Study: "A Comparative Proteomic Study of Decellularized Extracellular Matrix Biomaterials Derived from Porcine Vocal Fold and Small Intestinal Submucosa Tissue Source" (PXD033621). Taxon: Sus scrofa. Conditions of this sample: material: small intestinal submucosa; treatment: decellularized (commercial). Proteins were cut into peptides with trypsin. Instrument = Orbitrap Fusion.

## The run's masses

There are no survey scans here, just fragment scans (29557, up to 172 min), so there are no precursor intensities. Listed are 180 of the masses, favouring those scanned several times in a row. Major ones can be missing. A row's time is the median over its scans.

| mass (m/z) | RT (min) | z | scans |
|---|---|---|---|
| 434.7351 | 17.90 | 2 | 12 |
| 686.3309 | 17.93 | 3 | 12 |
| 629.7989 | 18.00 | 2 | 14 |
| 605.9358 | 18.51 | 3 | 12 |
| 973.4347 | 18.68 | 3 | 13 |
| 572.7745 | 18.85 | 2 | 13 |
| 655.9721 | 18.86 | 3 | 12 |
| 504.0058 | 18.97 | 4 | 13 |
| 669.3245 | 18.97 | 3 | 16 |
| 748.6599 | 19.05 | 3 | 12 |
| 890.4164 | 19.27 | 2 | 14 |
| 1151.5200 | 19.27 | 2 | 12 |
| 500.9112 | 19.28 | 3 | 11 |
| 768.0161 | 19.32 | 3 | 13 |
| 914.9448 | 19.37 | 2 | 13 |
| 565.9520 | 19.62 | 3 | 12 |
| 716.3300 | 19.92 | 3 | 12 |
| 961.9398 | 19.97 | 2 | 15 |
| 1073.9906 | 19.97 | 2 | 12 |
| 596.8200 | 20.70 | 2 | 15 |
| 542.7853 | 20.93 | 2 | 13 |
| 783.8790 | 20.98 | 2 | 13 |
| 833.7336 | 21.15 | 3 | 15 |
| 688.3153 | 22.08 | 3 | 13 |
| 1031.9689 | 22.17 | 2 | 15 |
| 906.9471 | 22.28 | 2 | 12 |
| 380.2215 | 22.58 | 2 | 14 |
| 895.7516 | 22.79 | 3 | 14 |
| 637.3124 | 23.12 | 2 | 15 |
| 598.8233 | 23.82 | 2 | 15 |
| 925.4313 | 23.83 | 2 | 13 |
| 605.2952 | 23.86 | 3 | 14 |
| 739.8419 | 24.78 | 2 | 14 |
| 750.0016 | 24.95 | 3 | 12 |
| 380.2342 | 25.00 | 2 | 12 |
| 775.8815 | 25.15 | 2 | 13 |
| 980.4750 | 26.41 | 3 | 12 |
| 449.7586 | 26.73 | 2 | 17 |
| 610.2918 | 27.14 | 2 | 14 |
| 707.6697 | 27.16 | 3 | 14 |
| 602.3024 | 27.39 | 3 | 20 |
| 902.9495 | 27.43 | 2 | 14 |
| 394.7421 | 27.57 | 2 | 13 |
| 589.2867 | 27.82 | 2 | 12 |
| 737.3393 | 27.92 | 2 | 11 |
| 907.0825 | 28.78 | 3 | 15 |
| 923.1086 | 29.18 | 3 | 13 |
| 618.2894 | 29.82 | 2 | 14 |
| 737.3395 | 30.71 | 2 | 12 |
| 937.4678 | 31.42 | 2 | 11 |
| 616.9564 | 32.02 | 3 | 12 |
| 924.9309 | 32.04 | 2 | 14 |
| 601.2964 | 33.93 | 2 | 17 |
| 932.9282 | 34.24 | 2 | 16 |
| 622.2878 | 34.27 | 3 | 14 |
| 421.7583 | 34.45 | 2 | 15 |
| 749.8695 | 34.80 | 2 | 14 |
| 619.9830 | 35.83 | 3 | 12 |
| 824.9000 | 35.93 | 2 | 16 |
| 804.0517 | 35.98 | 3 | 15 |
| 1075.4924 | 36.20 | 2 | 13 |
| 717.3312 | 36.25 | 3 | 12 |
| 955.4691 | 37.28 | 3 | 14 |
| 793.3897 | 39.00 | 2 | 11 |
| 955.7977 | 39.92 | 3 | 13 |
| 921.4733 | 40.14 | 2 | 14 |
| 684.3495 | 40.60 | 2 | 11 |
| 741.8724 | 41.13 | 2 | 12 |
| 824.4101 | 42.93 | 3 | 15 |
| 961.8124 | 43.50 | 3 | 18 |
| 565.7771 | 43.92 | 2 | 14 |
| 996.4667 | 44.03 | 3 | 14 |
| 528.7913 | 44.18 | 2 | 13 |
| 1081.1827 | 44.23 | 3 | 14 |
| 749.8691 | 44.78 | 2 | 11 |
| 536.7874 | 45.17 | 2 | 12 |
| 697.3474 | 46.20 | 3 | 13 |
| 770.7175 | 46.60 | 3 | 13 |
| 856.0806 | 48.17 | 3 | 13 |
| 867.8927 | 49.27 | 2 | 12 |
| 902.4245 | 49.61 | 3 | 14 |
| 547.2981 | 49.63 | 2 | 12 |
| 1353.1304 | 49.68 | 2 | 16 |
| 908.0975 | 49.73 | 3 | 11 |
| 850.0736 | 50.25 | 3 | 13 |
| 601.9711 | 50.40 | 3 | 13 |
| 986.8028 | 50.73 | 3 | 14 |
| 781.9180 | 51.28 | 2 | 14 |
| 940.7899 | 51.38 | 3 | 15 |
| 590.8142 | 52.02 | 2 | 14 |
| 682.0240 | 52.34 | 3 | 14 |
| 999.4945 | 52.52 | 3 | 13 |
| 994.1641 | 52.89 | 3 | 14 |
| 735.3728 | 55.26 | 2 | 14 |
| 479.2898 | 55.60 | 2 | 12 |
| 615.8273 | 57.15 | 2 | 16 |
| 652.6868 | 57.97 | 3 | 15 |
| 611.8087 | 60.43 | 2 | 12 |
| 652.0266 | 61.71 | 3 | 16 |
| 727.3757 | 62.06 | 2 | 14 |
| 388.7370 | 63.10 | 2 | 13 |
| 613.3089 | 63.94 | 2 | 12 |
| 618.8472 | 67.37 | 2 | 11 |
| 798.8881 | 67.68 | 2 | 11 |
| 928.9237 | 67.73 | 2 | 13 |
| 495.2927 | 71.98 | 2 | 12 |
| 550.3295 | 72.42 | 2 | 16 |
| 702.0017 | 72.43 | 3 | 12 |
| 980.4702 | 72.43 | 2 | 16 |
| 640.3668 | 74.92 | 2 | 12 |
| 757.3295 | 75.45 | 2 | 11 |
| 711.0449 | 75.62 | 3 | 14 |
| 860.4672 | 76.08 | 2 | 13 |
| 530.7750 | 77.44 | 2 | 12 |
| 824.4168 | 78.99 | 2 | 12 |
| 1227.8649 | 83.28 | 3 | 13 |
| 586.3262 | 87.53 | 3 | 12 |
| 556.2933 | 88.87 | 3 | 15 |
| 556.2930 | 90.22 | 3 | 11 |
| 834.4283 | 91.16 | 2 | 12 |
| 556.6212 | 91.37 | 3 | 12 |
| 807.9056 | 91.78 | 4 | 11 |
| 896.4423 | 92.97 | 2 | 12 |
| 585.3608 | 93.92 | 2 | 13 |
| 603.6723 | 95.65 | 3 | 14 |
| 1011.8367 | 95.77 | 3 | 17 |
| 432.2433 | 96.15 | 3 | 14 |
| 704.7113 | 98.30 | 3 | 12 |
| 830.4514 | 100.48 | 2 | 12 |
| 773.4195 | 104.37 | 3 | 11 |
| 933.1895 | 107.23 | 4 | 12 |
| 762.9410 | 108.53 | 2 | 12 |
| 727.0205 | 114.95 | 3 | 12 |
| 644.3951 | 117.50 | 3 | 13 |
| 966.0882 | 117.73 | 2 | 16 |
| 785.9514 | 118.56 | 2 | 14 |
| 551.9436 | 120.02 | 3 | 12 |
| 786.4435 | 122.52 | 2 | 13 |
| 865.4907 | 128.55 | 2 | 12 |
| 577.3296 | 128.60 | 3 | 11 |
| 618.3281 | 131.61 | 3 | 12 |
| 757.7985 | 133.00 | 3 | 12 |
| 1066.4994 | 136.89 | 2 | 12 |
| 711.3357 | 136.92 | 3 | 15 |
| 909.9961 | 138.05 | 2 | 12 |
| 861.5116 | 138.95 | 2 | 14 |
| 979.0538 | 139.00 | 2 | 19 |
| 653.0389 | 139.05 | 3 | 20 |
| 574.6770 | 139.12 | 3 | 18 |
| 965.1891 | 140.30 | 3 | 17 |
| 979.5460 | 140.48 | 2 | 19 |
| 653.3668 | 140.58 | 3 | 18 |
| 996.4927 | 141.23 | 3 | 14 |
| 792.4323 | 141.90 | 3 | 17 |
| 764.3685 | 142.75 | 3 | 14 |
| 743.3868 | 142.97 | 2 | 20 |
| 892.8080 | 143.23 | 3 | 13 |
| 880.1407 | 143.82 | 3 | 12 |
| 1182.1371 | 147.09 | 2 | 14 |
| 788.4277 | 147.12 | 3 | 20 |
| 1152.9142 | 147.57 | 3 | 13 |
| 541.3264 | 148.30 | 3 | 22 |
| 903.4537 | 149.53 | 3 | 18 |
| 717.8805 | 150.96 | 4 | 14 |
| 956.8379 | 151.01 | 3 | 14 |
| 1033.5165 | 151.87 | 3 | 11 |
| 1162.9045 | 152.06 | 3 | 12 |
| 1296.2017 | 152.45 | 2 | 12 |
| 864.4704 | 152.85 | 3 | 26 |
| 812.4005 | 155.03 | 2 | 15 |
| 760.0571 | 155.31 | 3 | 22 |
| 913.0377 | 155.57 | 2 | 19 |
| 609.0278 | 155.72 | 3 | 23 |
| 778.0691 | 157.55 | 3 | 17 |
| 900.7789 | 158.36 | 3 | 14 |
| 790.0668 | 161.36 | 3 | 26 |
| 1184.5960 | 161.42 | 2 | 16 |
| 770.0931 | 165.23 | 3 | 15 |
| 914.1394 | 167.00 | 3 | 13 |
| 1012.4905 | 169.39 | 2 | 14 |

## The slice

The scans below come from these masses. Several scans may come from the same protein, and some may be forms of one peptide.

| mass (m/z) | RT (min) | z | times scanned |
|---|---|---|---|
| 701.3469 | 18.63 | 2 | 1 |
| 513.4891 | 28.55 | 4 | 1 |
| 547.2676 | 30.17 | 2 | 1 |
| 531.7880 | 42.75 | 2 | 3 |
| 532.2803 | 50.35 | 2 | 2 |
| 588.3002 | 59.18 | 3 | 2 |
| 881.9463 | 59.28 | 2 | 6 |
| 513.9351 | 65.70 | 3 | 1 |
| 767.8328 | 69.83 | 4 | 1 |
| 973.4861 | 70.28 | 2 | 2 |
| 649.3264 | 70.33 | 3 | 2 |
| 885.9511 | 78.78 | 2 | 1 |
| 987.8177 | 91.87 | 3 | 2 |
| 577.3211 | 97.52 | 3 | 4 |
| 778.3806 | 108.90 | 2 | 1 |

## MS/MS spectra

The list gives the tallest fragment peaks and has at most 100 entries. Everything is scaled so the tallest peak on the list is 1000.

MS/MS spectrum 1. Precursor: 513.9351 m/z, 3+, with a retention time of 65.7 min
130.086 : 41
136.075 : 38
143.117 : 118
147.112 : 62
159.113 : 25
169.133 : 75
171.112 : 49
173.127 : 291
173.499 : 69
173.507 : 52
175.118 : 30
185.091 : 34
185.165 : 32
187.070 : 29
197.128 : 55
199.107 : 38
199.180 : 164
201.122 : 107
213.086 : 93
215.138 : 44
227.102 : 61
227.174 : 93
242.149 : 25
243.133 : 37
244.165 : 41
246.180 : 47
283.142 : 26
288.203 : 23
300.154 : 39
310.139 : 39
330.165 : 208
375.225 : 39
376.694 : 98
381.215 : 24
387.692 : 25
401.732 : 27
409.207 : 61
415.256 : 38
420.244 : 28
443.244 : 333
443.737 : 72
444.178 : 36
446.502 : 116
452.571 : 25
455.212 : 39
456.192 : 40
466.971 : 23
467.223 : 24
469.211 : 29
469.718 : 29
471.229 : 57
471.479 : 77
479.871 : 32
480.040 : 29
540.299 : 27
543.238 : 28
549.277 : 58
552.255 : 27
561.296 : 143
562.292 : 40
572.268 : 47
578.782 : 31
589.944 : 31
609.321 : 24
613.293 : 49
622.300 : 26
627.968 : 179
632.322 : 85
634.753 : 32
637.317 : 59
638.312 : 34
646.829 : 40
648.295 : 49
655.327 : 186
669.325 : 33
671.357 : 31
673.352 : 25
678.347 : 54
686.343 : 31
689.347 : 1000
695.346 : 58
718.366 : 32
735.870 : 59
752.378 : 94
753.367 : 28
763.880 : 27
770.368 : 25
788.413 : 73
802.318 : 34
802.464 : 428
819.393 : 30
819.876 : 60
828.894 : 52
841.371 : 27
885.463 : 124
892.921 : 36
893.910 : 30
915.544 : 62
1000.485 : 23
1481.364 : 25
What it could be:
  TVEIPDPVGAGEEVK, 99%
Protein: Protein-glutamine gamma-glutamyltransferase 2 (TGM2, A0A8D0VPR5)
Peak assignments:
  689.347 y7
  443.244 b4
  173.127 a2
  330.165 b3
  655.327 b6
  885.463 y9
  201.122 b2
  752.378 b7
  213.086 internal PD
  632.322 y6
  169.133 internal PV-CO
  788.413 y8
  147.112 y1
  409.207 internal PDPV
  637.317 b6-H2O
  549.277 y11^2
  197.128 internal PV
  246.180 y2
  215.138 internal EI-CO
  130.086 y1-NH3
  310.139 internal PDP
  375.225 y3
  455.212 internal EIPD
  415.256 a4
  243.133 internal EI
  185.091 internal PD-CO
  187.070 internal GE
  540.299 b5
  1000.485 y10

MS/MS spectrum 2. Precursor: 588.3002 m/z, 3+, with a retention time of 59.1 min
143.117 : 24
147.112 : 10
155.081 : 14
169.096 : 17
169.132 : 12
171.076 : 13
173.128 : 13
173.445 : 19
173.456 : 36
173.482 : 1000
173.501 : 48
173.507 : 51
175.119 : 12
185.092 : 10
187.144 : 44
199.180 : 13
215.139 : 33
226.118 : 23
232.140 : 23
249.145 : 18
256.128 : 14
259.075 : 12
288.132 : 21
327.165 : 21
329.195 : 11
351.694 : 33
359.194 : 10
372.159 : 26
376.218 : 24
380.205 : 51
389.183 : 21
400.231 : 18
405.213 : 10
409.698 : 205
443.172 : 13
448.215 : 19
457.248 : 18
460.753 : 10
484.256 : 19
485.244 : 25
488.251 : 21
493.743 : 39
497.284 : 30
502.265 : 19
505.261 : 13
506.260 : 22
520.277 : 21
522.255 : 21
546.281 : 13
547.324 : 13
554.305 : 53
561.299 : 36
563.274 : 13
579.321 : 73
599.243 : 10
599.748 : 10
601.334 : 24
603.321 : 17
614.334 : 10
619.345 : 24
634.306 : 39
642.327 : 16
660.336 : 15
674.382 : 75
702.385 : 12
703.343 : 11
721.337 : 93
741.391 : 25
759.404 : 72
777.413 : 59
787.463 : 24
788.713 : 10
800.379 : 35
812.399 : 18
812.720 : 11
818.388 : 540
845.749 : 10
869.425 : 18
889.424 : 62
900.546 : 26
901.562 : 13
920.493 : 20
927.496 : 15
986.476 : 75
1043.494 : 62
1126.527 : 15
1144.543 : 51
What it could be:
  LTFSAVTGPAPSEEAGTK, 99%
Protein: Protein-glutamine gamma-glutamyltransferase 2 (TGM2, A0A8D0VPR5)
Peak assignments:
  818.388 y8
  409.698 y8^2
  721.337 y7
  986.476 y10
  759.404 b8-H2O
  889.424 y9
  1043.494 y11
  777.413 b8
  1144.543 y12
  187.144 a2
  634.306 y6
  493.743 y10^2
  800.379 y8-H2O
  215.139 b2
  376.218 y4
  601.334 b6-H2O
  619.345 b6
  226.118 internal GPA
  327.165 internal TGPA
  520.277 b5
  522.255 y11^2
  502.265 b5-H2O
  169.096 internal PA
  1126.527 y12-H2O
  927.496 b10-H2O
  256.128 internal TGP
  155.081 internal GP
  505.261 y5
  702.385 b7-H2O
  185.092 internal PS
  359.194 y4-NH3
  147.112 y1
  405.213 internal FSAV

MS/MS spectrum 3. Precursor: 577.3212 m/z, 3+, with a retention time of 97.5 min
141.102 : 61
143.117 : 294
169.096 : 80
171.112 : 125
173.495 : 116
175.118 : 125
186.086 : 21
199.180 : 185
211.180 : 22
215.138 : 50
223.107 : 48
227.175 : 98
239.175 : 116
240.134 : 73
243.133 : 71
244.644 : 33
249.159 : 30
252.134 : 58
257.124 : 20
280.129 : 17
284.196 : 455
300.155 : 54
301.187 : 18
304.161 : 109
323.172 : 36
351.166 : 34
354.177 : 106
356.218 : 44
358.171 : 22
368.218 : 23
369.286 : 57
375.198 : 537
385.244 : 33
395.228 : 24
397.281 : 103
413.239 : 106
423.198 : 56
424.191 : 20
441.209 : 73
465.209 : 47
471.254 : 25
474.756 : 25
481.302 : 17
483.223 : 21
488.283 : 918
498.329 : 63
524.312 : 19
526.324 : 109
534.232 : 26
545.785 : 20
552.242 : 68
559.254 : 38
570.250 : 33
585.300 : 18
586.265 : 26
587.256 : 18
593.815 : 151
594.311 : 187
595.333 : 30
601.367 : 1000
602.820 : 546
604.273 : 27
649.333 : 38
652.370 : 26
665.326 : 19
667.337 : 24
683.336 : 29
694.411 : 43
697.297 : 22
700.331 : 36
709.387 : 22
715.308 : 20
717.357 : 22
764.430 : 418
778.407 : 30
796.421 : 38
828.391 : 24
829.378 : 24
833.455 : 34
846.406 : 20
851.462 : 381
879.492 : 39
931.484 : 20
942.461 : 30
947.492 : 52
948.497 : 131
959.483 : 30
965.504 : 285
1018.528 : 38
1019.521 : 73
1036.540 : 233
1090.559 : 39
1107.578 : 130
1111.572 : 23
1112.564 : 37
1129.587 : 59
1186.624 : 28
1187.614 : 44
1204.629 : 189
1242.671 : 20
What it could be:
  GLLIEPAANSYLLAER, 99%
Protein: Protein-glutamine gamma-glutamyltransferase 2 (TGM2, A0A8D0VPR5)
Peak assignments:
  601.367 y5
  488.283 y4
  602.820 y11^2
  375.198 y3
  284.196 b3
  764.430 y6
  851.462 y7
  143.117 a2
  965.504 y8
  1036.540 y9
  1204.629 y11
  594.311 y11-NH3^2
  199.180 internal LL-CO
  593.815 y11-H2O^2
  1107.578 y10
  175.118 y1
  171.112 b2
  304.161 y2
  526.324 b5
  354.177 internal PAAN
  397.281 b4
  227.175 internal LL
  169.096 internal PA
  240.134 internal PAA
  1019.521 y9-NH3
  441.209 internal PAANS
  243.133 internal IE
  498.329 a5
  141.102 internal PA-CO
  1129.587 b11
  369.286 a4
  947.492 y8-H2O
  215.138 internal IE-CO
  1187.614 y11-NH3
  356.218 internal LIE
  694.411 b7
  879.492 b9
  1090.559 y10-NH3
  1018.528 y9-H2O
  1112.564 b11-NH3
  833.455 y7-H2O
  244.644 y4^2
  1186.624 y11-H2O
  604.273 internal PAANSY
  471.254 y4-NH3
  667.337 y12^2
  1111.572 b11-H2O
  358.171 y3-NH3
  186.086 internal AN
  545.785 y10-NH3^2
  1242.671 b12
  257.124 internal AAN
  301.187 y5^2

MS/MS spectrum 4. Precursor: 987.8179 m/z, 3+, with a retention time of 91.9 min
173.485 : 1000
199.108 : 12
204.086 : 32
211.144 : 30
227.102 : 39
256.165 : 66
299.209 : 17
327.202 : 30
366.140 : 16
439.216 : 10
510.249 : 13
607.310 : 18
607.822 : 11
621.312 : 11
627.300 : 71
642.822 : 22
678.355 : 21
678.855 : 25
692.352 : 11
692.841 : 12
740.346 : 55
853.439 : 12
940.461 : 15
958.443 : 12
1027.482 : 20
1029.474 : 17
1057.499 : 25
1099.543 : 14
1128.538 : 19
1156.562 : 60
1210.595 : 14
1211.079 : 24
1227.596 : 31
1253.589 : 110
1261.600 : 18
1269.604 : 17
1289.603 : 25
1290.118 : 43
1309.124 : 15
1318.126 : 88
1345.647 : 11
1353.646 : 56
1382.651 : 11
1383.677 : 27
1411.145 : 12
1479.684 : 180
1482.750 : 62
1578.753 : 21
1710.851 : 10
What it could be:
  AALAGGTTM[+15.9949]IIDH[+15.9949]VVPEPESSLTEAYEK, 65%
  other, 35%
Protein: Dihydropyrimidinase-related protein 3 (A0A480J4N5), if the peptide is right
Peak assignments:
  1479.684 y13
  1253.589 y11
  1318.126 y24^2
  627.300 y11^2
  256.165 b3
  1482.750 b15
  1353.646 y25^2
  740.346 y6
  327.202 b4
  1383.677 b14
  1289.603 y23^2
  642.822 b13^2
  1578.753 y14
  1027.482 y9
  299.209 a4
  1309.124 y24-H2O^2
  940.461 y8
  1210.595 y21^2
  510.249 y4
  853.439 y7
  1382.651 y12
  692.352 b14^2
  439.216 y3

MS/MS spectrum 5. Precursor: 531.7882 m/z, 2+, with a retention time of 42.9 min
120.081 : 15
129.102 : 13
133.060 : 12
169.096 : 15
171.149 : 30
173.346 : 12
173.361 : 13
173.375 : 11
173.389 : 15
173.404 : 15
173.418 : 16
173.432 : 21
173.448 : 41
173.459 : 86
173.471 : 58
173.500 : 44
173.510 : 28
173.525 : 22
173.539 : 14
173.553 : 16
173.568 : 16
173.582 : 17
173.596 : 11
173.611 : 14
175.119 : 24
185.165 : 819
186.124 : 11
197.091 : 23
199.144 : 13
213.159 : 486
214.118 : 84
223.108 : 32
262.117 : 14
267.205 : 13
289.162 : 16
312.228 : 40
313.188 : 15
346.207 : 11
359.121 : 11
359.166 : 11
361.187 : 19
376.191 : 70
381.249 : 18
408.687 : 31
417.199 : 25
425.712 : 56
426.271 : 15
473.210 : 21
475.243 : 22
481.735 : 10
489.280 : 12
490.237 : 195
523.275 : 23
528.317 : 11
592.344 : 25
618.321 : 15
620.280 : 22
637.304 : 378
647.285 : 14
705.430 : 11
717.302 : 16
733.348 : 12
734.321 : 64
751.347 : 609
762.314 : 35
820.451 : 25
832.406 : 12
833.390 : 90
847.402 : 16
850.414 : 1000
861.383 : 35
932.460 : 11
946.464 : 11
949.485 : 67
What it could be:
  LVVNFNSNR, 99%
Protein: Protein-glutamine gamma-glutamyltransferase 2 (TGM2, A0A8D0VPR5)
Peak assignments:
  850.414 y7
  185.165 a2
  751.347 y6
  213.159 b2
  637.304 y5
  490.237 y4
  833.390 y7-NH3
  214.118 internal VN
  376.191 y3
  949.485 y8
  734.321 y6-NH3
  425.712 y7^2
  312.228 b3
  171.149 internal VV-CO
  417.199 y7-NH3^2
  175.119 y1
  523.275 precursor-NH3^2
  475.243 y8^2
  620.280 y5-NH3
  473.210 y4-NH3
  361.187 internal VNF
  289.162 y2
  120.081 immonium F
  426.271 b4
  313.188 internal VVN
  262.117 internal NF
  199.144 internal VV
  832.406 y7-H2O
  186.124 internal VN-CO
  359.166 y3-NH3
  932.460 y8-NH3

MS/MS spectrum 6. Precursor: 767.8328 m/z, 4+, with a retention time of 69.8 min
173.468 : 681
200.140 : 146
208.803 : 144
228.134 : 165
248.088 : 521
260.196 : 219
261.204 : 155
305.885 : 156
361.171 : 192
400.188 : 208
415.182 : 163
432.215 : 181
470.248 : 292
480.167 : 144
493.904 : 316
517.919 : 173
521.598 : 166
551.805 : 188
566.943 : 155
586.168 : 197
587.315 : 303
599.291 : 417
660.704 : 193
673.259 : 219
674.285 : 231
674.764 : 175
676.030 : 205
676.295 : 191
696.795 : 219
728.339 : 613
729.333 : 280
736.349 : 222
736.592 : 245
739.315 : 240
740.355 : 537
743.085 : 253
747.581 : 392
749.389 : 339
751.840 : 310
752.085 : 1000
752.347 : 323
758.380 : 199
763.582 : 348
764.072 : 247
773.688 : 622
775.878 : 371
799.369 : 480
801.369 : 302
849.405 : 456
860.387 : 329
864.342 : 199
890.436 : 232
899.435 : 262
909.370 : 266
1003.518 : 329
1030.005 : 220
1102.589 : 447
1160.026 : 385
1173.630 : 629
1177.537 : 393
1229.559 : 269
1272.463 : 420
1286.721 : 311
What it could be:
  VGEGM[+15.9949]NM[+15.9949]GSDFDVFAHITNNTAEEHTGR, 90%
Protein: Protein-glutamine gamma-glutamyltransferase 2 (TGM2, A0A8D0VPR5)
Peak assignments:
  752.085 precursor-CH4SO^4 M+1
  728.339 y6
  740.355 y13^2
  799.369 y7
  849.405 y15^2
  1272.463 b12
  599.291 y5
  775.878 y14^2
  763.582 precursor-NH3^4
  860.387 y23^3
  493.904 y13^3
  751.840 precursor-CH4SO^4
  470.248 y4
  1229.559 y11
  890.436 y16-NH3^2
  1030.005 y18^2
  400.188 y7^2

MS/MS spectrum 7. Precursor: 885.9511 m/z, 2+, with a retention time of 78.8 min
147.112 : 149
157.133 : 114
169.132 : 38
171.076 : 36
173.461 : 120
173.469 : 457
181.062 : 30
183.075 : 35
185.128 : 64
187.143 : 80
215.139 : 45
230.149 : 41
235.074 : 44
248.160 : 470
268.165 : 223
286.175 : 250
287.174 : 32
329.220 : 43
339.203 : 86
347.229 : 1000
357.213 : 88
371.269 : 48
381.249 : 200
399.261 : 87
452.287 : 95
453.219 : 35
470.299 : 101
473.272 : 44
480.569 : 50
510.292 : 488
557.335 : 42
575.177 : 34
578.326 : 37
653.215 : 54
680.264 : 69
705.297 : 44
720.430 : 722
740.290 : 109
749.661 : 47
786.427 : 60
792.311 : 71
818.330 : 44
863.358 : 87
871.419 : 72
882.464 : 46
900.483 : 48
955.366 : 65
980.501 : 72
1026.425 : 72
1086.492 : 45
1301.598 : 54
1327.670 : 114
What it could be:
  AITIASQTNC[+47.9847]PLYVTK, 90%
Protein: Dihydropyrimidinase-related protein 3 (A0A480J4N5)
Peak assignments:
  347.229 y3
  720.430 y6
  510.292 y4
  248.160 y2
  286.175 b3
  268.165 b3-H2O
  381.249 b4-H2O
  147.112 y1
  157.133 a2
  470.299 b5
  452.287 b5-H2O
  399.261 b4
  187.143 internal IT-CO
  871.419 y7
  185.128 b2
  786.427 b8
  1301.598 y11
  900.483 b9
  882.464 b9-H2O
  215.139 internal IT
  473.272 internal PLYV
  329.220 y3-H2O
  557.335 b6
  230.149 y2-H2O

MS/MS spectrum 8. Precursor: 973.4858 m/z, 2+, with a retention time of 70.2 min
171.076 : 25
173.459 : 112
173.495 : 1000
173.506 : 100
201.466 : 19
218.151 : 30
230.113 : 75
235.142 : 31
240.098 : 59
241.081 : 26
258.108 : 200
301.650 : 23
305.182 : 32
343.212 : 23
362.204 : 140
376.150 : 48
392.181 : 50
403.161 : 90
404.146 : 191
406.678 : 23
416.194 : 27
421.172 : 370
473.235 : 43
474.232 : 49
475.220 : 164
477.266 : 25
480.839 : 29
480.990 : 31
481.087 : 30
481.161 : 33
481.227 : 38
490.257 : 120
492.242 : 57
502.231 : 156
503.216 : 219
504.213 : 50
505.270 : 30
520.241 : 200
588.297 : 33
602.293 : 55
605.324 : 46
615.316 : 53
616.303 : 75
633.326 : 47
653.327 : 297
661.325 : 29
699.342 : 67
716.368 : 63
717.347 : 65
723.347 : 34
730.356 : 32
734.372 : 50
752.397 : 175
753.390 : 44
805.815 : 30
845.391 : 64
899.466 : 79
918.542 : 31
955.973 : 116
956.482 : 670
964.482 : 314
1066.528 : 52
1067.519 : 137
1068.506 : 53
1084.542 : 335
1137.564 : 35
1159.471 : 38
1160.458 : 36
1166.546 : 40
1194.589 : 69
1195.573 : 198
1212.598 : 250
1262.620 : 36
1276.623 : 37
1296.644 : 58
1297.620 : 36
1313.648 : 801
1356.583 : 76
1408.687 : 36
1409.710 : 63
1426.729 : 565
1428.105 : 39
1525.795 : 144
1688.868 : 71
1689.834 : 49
What it could be:
  QEYVLTQQGFVYQGSAK, 99%
Protein: Protein-glutamine gamma-glutamyltransferase 2 (TGM2, A0A8D0VPR5)
Peak assignments:
  1313.648 y12
  956.482 y9
  1426.729 y13
  421.172 b3
  1084.542 y10
  964.482 precursor-H2O^2
  653.327 y6
  1212.598 y11
  503.216 b4-NH3
  520.241 b4
  258.108 b2
  1195.573 y11-NH3
  404.146 b3-NH3
  752.397 y7
  502.231 b4-H2O
  1525.795 y14
  362.204 y4
  1067.519 y10-NH3
  490.257 y5
  403.161 b3-H2O
  899.466 y8
  230.113 a2
  616.303 b5-NH3
  1688.868 y15
  1194.589 b10
  717.347 b6-NH3
  1409.710 y13-NH3
  716.368 b6-H2O
  240.098 b2-H2O
  615.316 b5-H2O
  1066.528 y10-H2O
  734.372 b6
  392.181 internal EYV
  633.326 b5
  473.235 y5-NH3
  1276.623 b11-NH3
  305.182 y3
  505.270 internal EYVL
  218.151 y2
  241.081 b2-NH3

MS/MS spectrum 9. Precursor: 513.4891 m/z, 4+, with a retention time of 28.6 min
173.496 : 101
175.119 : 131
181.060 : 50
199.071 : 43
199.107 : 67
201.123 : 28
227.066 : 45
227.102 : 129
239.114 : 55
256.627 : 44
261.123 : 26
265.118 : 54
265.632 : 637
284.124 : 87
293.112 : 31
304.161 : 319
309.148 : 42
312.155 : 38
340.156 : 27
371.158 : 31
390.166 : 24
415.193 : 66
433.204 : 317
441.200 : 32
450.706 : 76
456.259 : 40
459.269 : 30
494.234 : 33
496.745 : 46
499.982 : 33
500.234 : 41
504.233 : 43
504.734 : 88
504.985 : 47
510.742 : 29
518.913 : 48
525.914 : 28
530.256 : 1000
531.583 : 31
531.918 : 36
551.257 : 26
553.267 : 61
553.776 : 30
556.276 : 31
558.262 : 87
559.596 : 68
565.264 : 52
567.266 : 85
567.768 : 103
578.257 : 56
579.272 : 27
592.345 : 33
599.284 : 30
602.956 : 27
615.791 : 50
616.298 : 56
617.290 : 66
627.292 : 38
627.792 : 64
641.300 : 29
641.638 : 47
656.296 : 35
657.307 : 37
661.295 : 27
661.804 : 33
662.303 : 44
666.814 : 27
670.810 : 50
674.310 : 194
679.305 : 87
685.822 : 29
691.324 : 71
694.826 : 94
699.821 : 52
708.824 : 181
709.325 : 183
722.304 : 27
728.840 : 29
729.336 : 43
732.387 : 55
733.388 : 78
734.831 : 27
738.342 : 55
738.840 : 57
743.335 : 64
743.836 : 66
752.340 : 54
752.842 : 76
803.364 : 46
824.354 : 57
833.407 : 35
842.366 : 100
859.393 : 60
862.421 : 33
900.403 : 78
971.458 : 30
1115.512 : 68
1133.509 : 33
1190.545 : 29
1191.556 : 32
What it could be:
  EDITHTYKYPEGSPEER, 99%
Protein: Protein-glutamine gamma-glutamyltransferase 2 (TGM2, A0A8D0VPR5)
Peak assignments:
  530.256 y4
  265.632 y4^2
  304.161 y2
  433.204 y3
  674.310 y6
  709.325 b12-H2O^2 M+1
  708.824 b12-H2O^2
  175.119 y1
  227.102 internal PE
  567.768 b9-H2O^2 M+1
  842.366 b7-H2O
  679.305 b6-H2O
  284.124 internal PEG
  567.266 b9-H2O^2
  900.403 y8
  752.842 b13-H2O^2 M+1
  450.706 y8^2
  199.107 internal PE-CO
  415.193 y3-H2O
  617.290 y5
  578.257 b5-H2O
  616.298 b10-H2O^2 M+1
  239.114 internal TH
  752.340 b13-H2O^2
  265.118 internal TY
  565.264 y14^3
  615.791 b10-H2O^2
  641.638 y16^3 M+1
  227.066 b2-H2O
  256.627 y4-H2O^2
  309.148 y5^2
  531.918 y13^3 M+1
  656.296 y6-H2O
  1191.556 y10
  441.200 b4-H2O
  531.583 y13^3
  556.276 internal TYKY
  371.158 internal PEGS
  599.284 y5-H2O
  641.300 y16^3
  602.956 y15^3
  261.123 internal YP
  390.166 internal YPE

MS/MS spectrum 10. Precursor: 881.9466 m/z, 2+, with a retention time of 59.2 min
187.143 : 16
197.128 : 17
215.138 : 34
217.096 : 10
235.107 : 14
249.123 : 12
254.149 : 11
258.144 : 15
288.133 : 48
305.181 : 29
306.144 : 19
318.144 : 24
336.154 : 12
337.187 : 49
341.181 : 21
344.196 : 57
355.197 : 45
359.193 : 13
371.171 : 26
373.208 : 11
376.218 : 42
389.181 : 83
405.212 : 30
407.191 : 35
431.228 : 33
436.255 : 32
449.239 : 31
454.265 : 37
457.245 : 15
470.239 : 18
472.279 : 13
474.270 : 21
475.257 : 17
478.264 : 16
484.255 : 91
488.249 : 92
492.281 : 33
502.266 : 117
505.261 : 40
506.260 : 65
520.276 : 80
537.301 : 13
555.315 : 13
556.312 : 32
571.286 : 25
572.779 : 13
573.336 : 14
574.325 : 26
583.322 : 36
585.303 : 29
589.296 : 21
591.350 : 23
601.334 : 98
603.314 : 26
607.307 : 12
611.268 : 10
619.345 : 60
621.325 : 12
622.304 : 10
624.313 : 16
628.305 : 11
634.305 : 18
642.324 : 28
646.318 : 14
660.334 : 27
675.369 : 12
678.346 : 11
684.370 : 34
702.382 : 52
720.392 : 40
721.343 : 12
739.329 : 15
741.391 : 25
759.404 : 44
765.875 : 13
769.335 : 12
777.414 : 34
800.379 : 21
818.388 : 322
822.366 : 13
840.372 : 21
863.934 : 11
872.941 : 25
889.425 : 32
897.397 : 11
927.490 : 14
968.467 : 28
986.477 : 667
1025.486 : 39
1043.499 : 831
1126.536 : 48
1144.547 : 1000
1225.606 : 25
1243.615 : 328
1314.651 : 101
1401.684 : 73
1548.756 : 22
Same neutral mass as scan 2, at another charge and at about the same time. Shared peaks include scan 2's y4, y5, y6, y8, y9, y10, y11 and y12.
What it could be:
  LTFSAVTGPAPSEEAGTK, 99%
Protein: Protein-glutamine gamma-glutamyltransferase 2 (TGM2, A0A8D0VPR5)
Peak assignments:
  1144.547 y12
  1043.499 y11
  986.477 y10
  1243.615 y13
  818.388 y8
  502.266 b5-H2O
  1314.651 y14
  601.334 b6-H2O
  520.276 b5
  1401.684 y15
  619.345 b6
  344.196 b3-H2O
  702.382 b7-H2O
  1126.536 y12-H2O
  288.133 internal FSA-H2O
  355.197 internal VTGP
  759.404 b8-H2O
  376.218 y4
  505.261 y5
  720.392 b7
  1025.486 y11-H2O
  407.191 internal TFSA
  777.414 b8
  215.138 b2
  431.228 b4-H2O
  492.281 a5
  889.425 y9
  449.239 b4
  405.212 internal FSAV
  305.181 y3
  968.467 y10-H2O
  1225.606 y13-H2O
  872.941 precursor-H2O^2
  318.144 internal TFS-H2O
  591.350 a6
  1548.756 y16
  800.379 y8-H2O
  306.144 internal FSA
  634.305 y6
  197.128 b2-H2O
  187.143 a2
  258.144 internal SAV
  927.490 b10-H2O
  235.107 internal FS
  359.193 y4-NH3
  765.875 y16-H2O^2
  572.779 y12^2
  249.123 internal TF
  336.154 internal TFS
  217.096 internal FS-H2O
  611.268 internal PAPSEE

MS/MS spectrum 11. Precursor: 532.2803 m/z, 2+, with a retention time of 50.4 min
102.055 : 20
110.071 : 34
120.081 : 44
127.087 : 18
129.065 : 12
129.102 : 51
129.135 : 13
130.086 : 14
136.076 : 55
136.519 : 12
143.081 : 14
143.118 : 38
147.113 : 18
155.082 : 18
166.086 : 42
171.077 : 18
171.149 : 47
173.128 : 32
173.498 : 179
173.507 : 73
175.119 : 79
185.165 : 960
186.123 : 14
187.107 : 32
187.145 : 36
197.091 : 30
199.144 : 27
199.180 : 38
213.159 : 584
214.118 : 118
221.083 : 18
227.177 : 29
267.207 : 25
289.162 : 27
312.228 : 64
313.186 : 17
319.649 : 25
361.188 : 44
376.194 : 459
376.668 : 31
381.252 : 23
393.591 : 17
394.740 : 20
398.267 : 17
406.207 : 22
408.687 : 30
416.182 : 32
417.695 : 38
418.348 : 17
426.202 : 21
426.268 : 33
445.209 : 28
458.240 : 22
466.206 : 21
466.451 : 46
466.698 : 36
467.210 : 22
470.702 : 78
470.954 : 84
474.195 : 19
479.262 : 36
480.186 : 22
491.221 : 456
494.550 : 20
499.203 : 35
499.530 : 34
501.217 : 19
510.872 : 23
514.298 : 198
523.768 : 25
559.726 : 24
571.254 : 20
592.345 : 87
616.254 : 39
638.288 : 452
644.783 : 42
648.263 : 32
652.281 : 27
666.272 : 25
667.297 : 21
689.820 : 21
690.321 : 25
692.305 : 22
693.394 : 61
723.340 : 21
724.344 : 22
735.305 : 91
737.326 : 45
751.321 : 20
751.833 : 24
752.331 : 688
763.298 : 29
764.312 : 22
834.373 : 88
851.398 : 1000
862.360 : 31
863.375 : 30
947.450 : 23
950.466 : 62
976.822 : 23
Relative to scan 5, this peptide measures about 0.98 Da heavier. The peaks in common include scan 5's b2, b3, b4, y1, y2 and y3. Shifted by that mass, divided by the ion's charge: that scan's y4 to 491.221, y5 to 638.288, y6 to 752.331, y7 to 851.398, y7^2 to 426.202.
What it could be:
  LVVNFN[+0.9840]SNR, 99%
Protein: Protein-glutamine gamma-glutamyltransferase 2 (TGM2, A0A8D0VPR5)
Peak assignments:
  851.398 y7
  185.165 a2
  752.331 y6
  213.159 b2
  376.194 y3
  491.221 y4
  638.288 y5
  214.118 internal VN
  735.305 y6-NH3
  834.373 y7-NH3
  175.119 y1
  312.228 b3
  950.466 y8
  171.149 internal VV-CO
  361.188 internal VNF
  120.081 immonium F
  417.695 y7-NH3^2
  426.268 b4
  376.668 y6^2
  289.162 y2
  199.144 internal VV
  523.768 precursor-NH3^2
  319.649 y5^2
  426.202 y7^2
  474.195 y4-NH3
  313.186 internal VVN
  186.123 internal VN-CO

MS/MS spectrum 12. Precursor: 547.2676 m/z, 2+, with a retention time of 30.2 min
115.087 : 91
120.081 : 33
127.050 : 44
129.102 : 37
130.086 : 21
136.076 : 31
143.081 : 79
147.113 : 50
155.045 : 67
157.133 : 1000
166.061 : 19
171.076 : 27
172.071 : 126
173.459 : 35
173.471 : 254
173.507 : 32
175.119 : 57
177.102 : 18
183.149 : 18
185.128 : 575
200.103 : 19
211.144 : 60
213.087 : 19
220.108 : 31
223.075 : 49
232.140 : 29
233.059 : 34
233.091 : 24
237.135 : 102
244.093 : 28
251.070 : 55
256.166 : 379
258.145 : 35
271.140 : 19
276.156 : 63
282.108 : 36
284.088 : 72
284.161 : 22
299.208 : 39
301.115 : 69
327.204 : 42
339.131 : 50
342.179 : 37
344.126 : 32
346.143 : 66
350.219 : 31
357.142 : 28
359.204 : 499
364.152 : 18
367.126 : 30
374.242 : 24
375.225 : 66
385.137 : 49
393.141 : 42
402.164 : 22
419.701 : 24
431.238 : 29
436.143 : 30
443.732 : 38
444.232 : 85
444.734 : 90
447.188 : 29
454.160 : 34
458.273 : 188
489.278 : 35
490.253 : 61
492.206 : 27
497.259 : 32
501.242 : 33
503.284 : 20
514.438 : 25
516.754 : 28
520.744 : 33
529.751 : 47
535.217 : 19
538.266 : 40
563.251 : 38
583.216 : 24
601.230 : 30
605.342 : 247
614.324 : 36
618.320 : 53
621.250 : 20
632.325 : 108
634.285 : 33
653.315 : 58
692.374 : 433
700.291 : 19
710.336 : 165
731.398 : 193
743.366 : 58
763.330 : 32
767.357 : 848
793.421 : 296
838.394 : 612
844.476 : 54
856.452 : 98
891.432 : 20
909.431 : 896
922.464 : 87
What it could be:
  GNETSFVPSR, 99%
Protein: Myosin-11 (A0A480PTG0)
Peak assignments:
  359.204 y3
  692.374 y6
  793.421 y7
  605.342 y5
  458.273 y4
  172.071 b2
  922.464 y8
  284.088 b3-NH3
  301.115 b3
  155.045 b2-NH3
  175.119 y1
  385.137 b4-NH3
  538.266 precursor-H2O^2
  342.179 y3-NH3
  120.081 immonium F
  402.164 b4
  284.161 internal VPS

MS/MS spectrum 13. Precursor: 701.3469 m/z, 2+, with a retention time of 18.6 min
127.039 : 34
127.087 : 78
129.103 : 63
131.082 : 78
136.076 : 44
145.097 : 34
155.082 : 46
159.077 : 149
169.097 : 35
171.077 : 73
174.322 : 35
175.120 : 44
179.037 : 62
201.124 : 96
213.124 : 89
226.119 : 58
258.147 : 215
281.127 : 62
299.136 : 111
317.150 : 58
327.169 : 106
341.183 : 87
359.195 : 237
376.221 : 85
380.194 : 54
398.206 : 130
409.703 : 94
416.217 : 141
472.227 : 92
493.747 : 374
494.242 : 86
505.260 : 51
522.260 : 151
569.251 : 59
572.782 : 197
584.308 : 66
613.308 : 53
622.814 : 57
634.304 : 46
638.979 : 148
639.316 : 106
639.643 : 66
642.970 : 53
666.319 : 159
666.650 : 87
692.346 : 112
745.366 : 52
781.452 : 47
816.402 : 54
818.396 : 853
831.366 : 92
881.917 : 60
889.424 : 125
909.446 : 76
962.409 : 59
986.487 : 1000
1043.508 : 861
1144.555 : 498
Against scan 10, this peptide measures about 361.20 Da lighter. Recurring here: that scan's y5, y6, y8, y9, y10, y11, y12 and y12^2. Shifted by that mass: that scan's b5 to 159.077 (b2 here), b6 to 258.147 (b3 here), b7 to 359.195 (b4 here), b8 to 416.217 (b5 here).
What it could be:
  SAVTGPAPSEEAGTK, 99%
Protein: Protein-glutamine gamma-glutamyltransferase 2 (TGM2, A0A8D0VPR5)
Peak assignments:
  986.487 y10
  1043.508 y11
  818.396 y8
  1144.555 y12
  493.747 y10^2
  359.195 b4
  258.147 b3
  572.782 y12^2
  522.260 y11^2
  159.077 b2
  416.217 b5
  398.206 b5-H2O
  889.424 y9
  692.346 precursor-H2O^2
  327.169 internal TGPA
  201.124 internal VT
  409.703 y8^2
  341.183 b4-H2O
  376.221 y4
  127.087 internal GP-CO
  131.082 a2
  584.308 b7
  129.103 y1-H2O
  226.119 internal GPA
  613.308 y13-H2O^2
  505.260 y5
  155.082 internal GP
  634.304 y6
  169.097 internal PA

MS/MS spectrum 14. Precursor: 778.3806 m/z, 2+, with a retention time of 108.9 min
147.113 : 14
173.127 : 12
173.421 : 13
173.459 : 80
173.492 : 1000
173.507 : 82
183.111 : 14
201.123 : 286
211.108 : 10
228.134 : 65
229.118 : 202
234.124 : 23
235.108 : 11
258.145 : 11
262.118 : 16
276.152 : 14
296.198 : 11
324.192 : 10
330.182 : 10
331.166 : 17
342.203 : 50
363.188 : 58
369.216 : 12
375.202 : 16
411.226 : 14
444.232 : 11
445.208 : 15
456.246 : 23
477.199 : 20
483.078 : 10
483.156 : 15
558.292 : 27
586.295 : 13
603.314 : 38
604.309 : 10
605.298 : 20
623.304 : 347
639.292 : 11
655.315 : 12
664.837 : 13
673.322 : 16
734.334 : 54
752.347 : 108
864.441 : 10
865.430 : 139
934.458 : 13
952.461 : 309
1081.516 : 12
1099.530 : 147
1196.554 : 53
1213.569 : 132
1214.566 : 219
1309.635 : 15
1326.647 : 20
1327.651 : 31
What it could be:
  DLLN[+0.9840]FSLEPYSEK, 85%
  DLLNFSLEPYSEK at M+1, 15%
Protein: Protein-glutamine gamma-glutamyltransferase 2 (TGM2, A0A8D0VPR5)
Peak assignments (top candidate):
  623.304 y5
  952.461 y8
  201.123 a2
  1214.566 y10
  229.118 b2
  1099.530 y9
  865.430 y7
  752.347 y6
  363.188 y3
  734.334 y6-H2O
  1196.554 y10-H2O
  342.203 b3
  1327.651 y11
  605.298 y5-H2O
  477.199 internal EPYS
  673.322 b6-H2O
  1309.635 y11-H2O
  147.113 y1
  276.152 y2
  934.458 y8-H2O
  1081.516 y9-H2O
  655.315 y11-H2O^2
  235.108 internal FS
  258.145 y2-H2O
  211.108 b2-H2O
  324.192 b3-H2O

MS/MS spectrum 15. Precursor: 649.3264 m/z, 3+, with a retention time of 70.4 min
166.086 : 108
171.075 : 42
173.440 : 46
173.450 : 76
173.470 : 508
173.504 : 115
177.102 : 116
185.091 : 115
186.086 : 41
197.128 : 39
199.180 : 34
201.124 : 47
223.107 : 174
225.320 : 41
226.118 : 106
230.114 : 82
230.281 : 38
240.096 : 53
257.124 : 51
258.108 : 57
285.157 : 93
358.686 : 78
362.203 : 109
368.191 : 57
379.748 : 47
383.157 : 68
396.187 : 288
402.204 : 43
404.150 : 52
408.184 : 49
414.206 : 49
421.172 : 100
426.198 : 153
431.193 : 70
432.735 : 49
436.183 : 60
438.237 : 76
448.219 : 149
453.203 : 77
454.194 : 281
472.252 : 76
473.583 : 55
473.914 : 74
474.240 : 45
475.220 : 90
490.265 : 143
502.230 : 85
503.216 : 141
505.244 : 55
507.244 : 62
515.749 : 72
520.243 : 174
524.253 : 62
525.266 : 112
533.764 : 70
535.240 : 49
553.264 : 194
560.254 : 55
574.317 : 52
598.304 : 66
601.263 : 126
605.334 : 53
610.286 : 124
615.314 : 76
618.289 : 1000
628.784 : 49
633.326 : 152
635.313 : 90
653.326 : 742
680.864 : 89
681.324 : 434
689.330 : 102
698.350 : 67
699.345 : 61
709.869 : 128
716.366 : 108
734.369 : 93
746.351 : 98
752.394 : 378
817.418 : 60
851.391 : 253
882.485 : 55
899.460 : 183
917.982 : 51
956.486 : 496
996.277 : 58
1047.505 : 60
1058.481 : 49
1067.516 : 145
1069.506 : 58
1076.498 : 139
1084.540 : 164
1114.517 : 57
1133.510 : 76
Same neutral mass as scan 8, at another charge and at about the same time. Recurring here: scan 8's b6, y4, y5, y6, y7, y8, y9 and y10.
What it could be:
  QEYVLTQQGFVYQGSAK, 99%
Protein: Protein-glutamine gamma-glutamyltransferase 2 (TGM2, A0A8D0VPR5)
Peak assignments:
  653.326 y6
  956.486 y9
  752.394 y7
  899.460 y8
  520.243 b4
  1084.540 y10
  633.326 b5
  448.219 internal VYQG
  1067.516 y10-NH3
  490.265 y5
  503.216 b4-NH3
  362.203 y4
  716.366 b6-H2O
  421.172 b3
  734.369 b6
  635.313 y6-H2O
  502.230 b4-H2O
  230.114 a2
  472.252 y5-H2O
  615.314 b5-H2O
  533.764 y10-H2O^2
  436.183 internal YQGS
  1047.505 b9
  368.191 y7-NH3^2
  258.108 b2
  240.096 b2-H2O
  404.150 b3-NH3
  201.124 y2-NH3

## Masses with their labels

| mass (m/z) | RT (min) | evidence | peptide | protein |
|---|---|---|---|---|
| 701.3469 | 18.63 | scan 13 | SAVTGPAPSEEAGTK | TGM2 |
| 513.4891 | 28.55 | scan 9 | EDITHTYKYPEGSPEER | TGM2 |
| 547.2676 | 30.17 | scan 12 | GNETSFVPSR | Myosin-11 (A0A480PTG0) |
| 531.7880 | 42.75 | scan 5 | LVVNFNSNR | TGM2 |
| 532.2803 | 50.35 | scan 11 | LVVNFN[+0.9840]SNR | TGM2 |
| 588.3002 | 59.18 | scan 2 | LTFSAVTGPAPSEEAGTK | TGM2 |
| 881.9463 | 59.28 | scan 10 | LTFSAVTGPAPSEEAGTK | TGM2 |
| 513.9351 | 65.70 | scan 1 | TVEIPDPVGAGEEVK | TGM2 |
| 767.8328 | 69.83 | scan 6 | VGEGM[+15.9949]NM[+15.9949]GSDFDVFAHITNNTAEEHTGR | TGM2 |
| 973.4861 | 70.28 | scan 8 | QEYVLTQQGFVYQGSAK | TGM2 |
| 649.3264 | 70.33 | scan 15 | QEYVLTQQGFVYQGSAK | TGM2 |
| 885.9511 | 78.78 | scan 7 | AITIASQTNC[+47.9847]PLYVTK | Dihydropyrimidinase-related protein 3 (A0A480J4N5) |
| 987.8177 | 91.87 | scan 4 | AALAGGTTM[+15.9949]IIDH[+15.9949]VVPEPESSLTEAYEK (uncertain) | Dihydropyrimidinase-related protein 3 (A0A480J4N5), if the peptide is right |
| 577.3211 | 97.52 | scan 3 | GLLIEPAANSYLLAER | TGM2 |
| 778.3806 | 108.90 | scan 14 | DLLN[+0.9840]FSLEPYSEK | TGM2 |

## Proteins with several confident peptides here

- Scans 1, 2, 3, 5, 6, 8, 9, 10, 11, 13, 14 and 15: 9 peptides of Protein-glutamine gamma-glutamyltransferase 2 (TGM2, A0A8D0VPR5). These scans cover residues 66-83, 166-182, 446-462, 488-515, 537-549, 574-589, 644-658 and 673-681 of its 696 residues.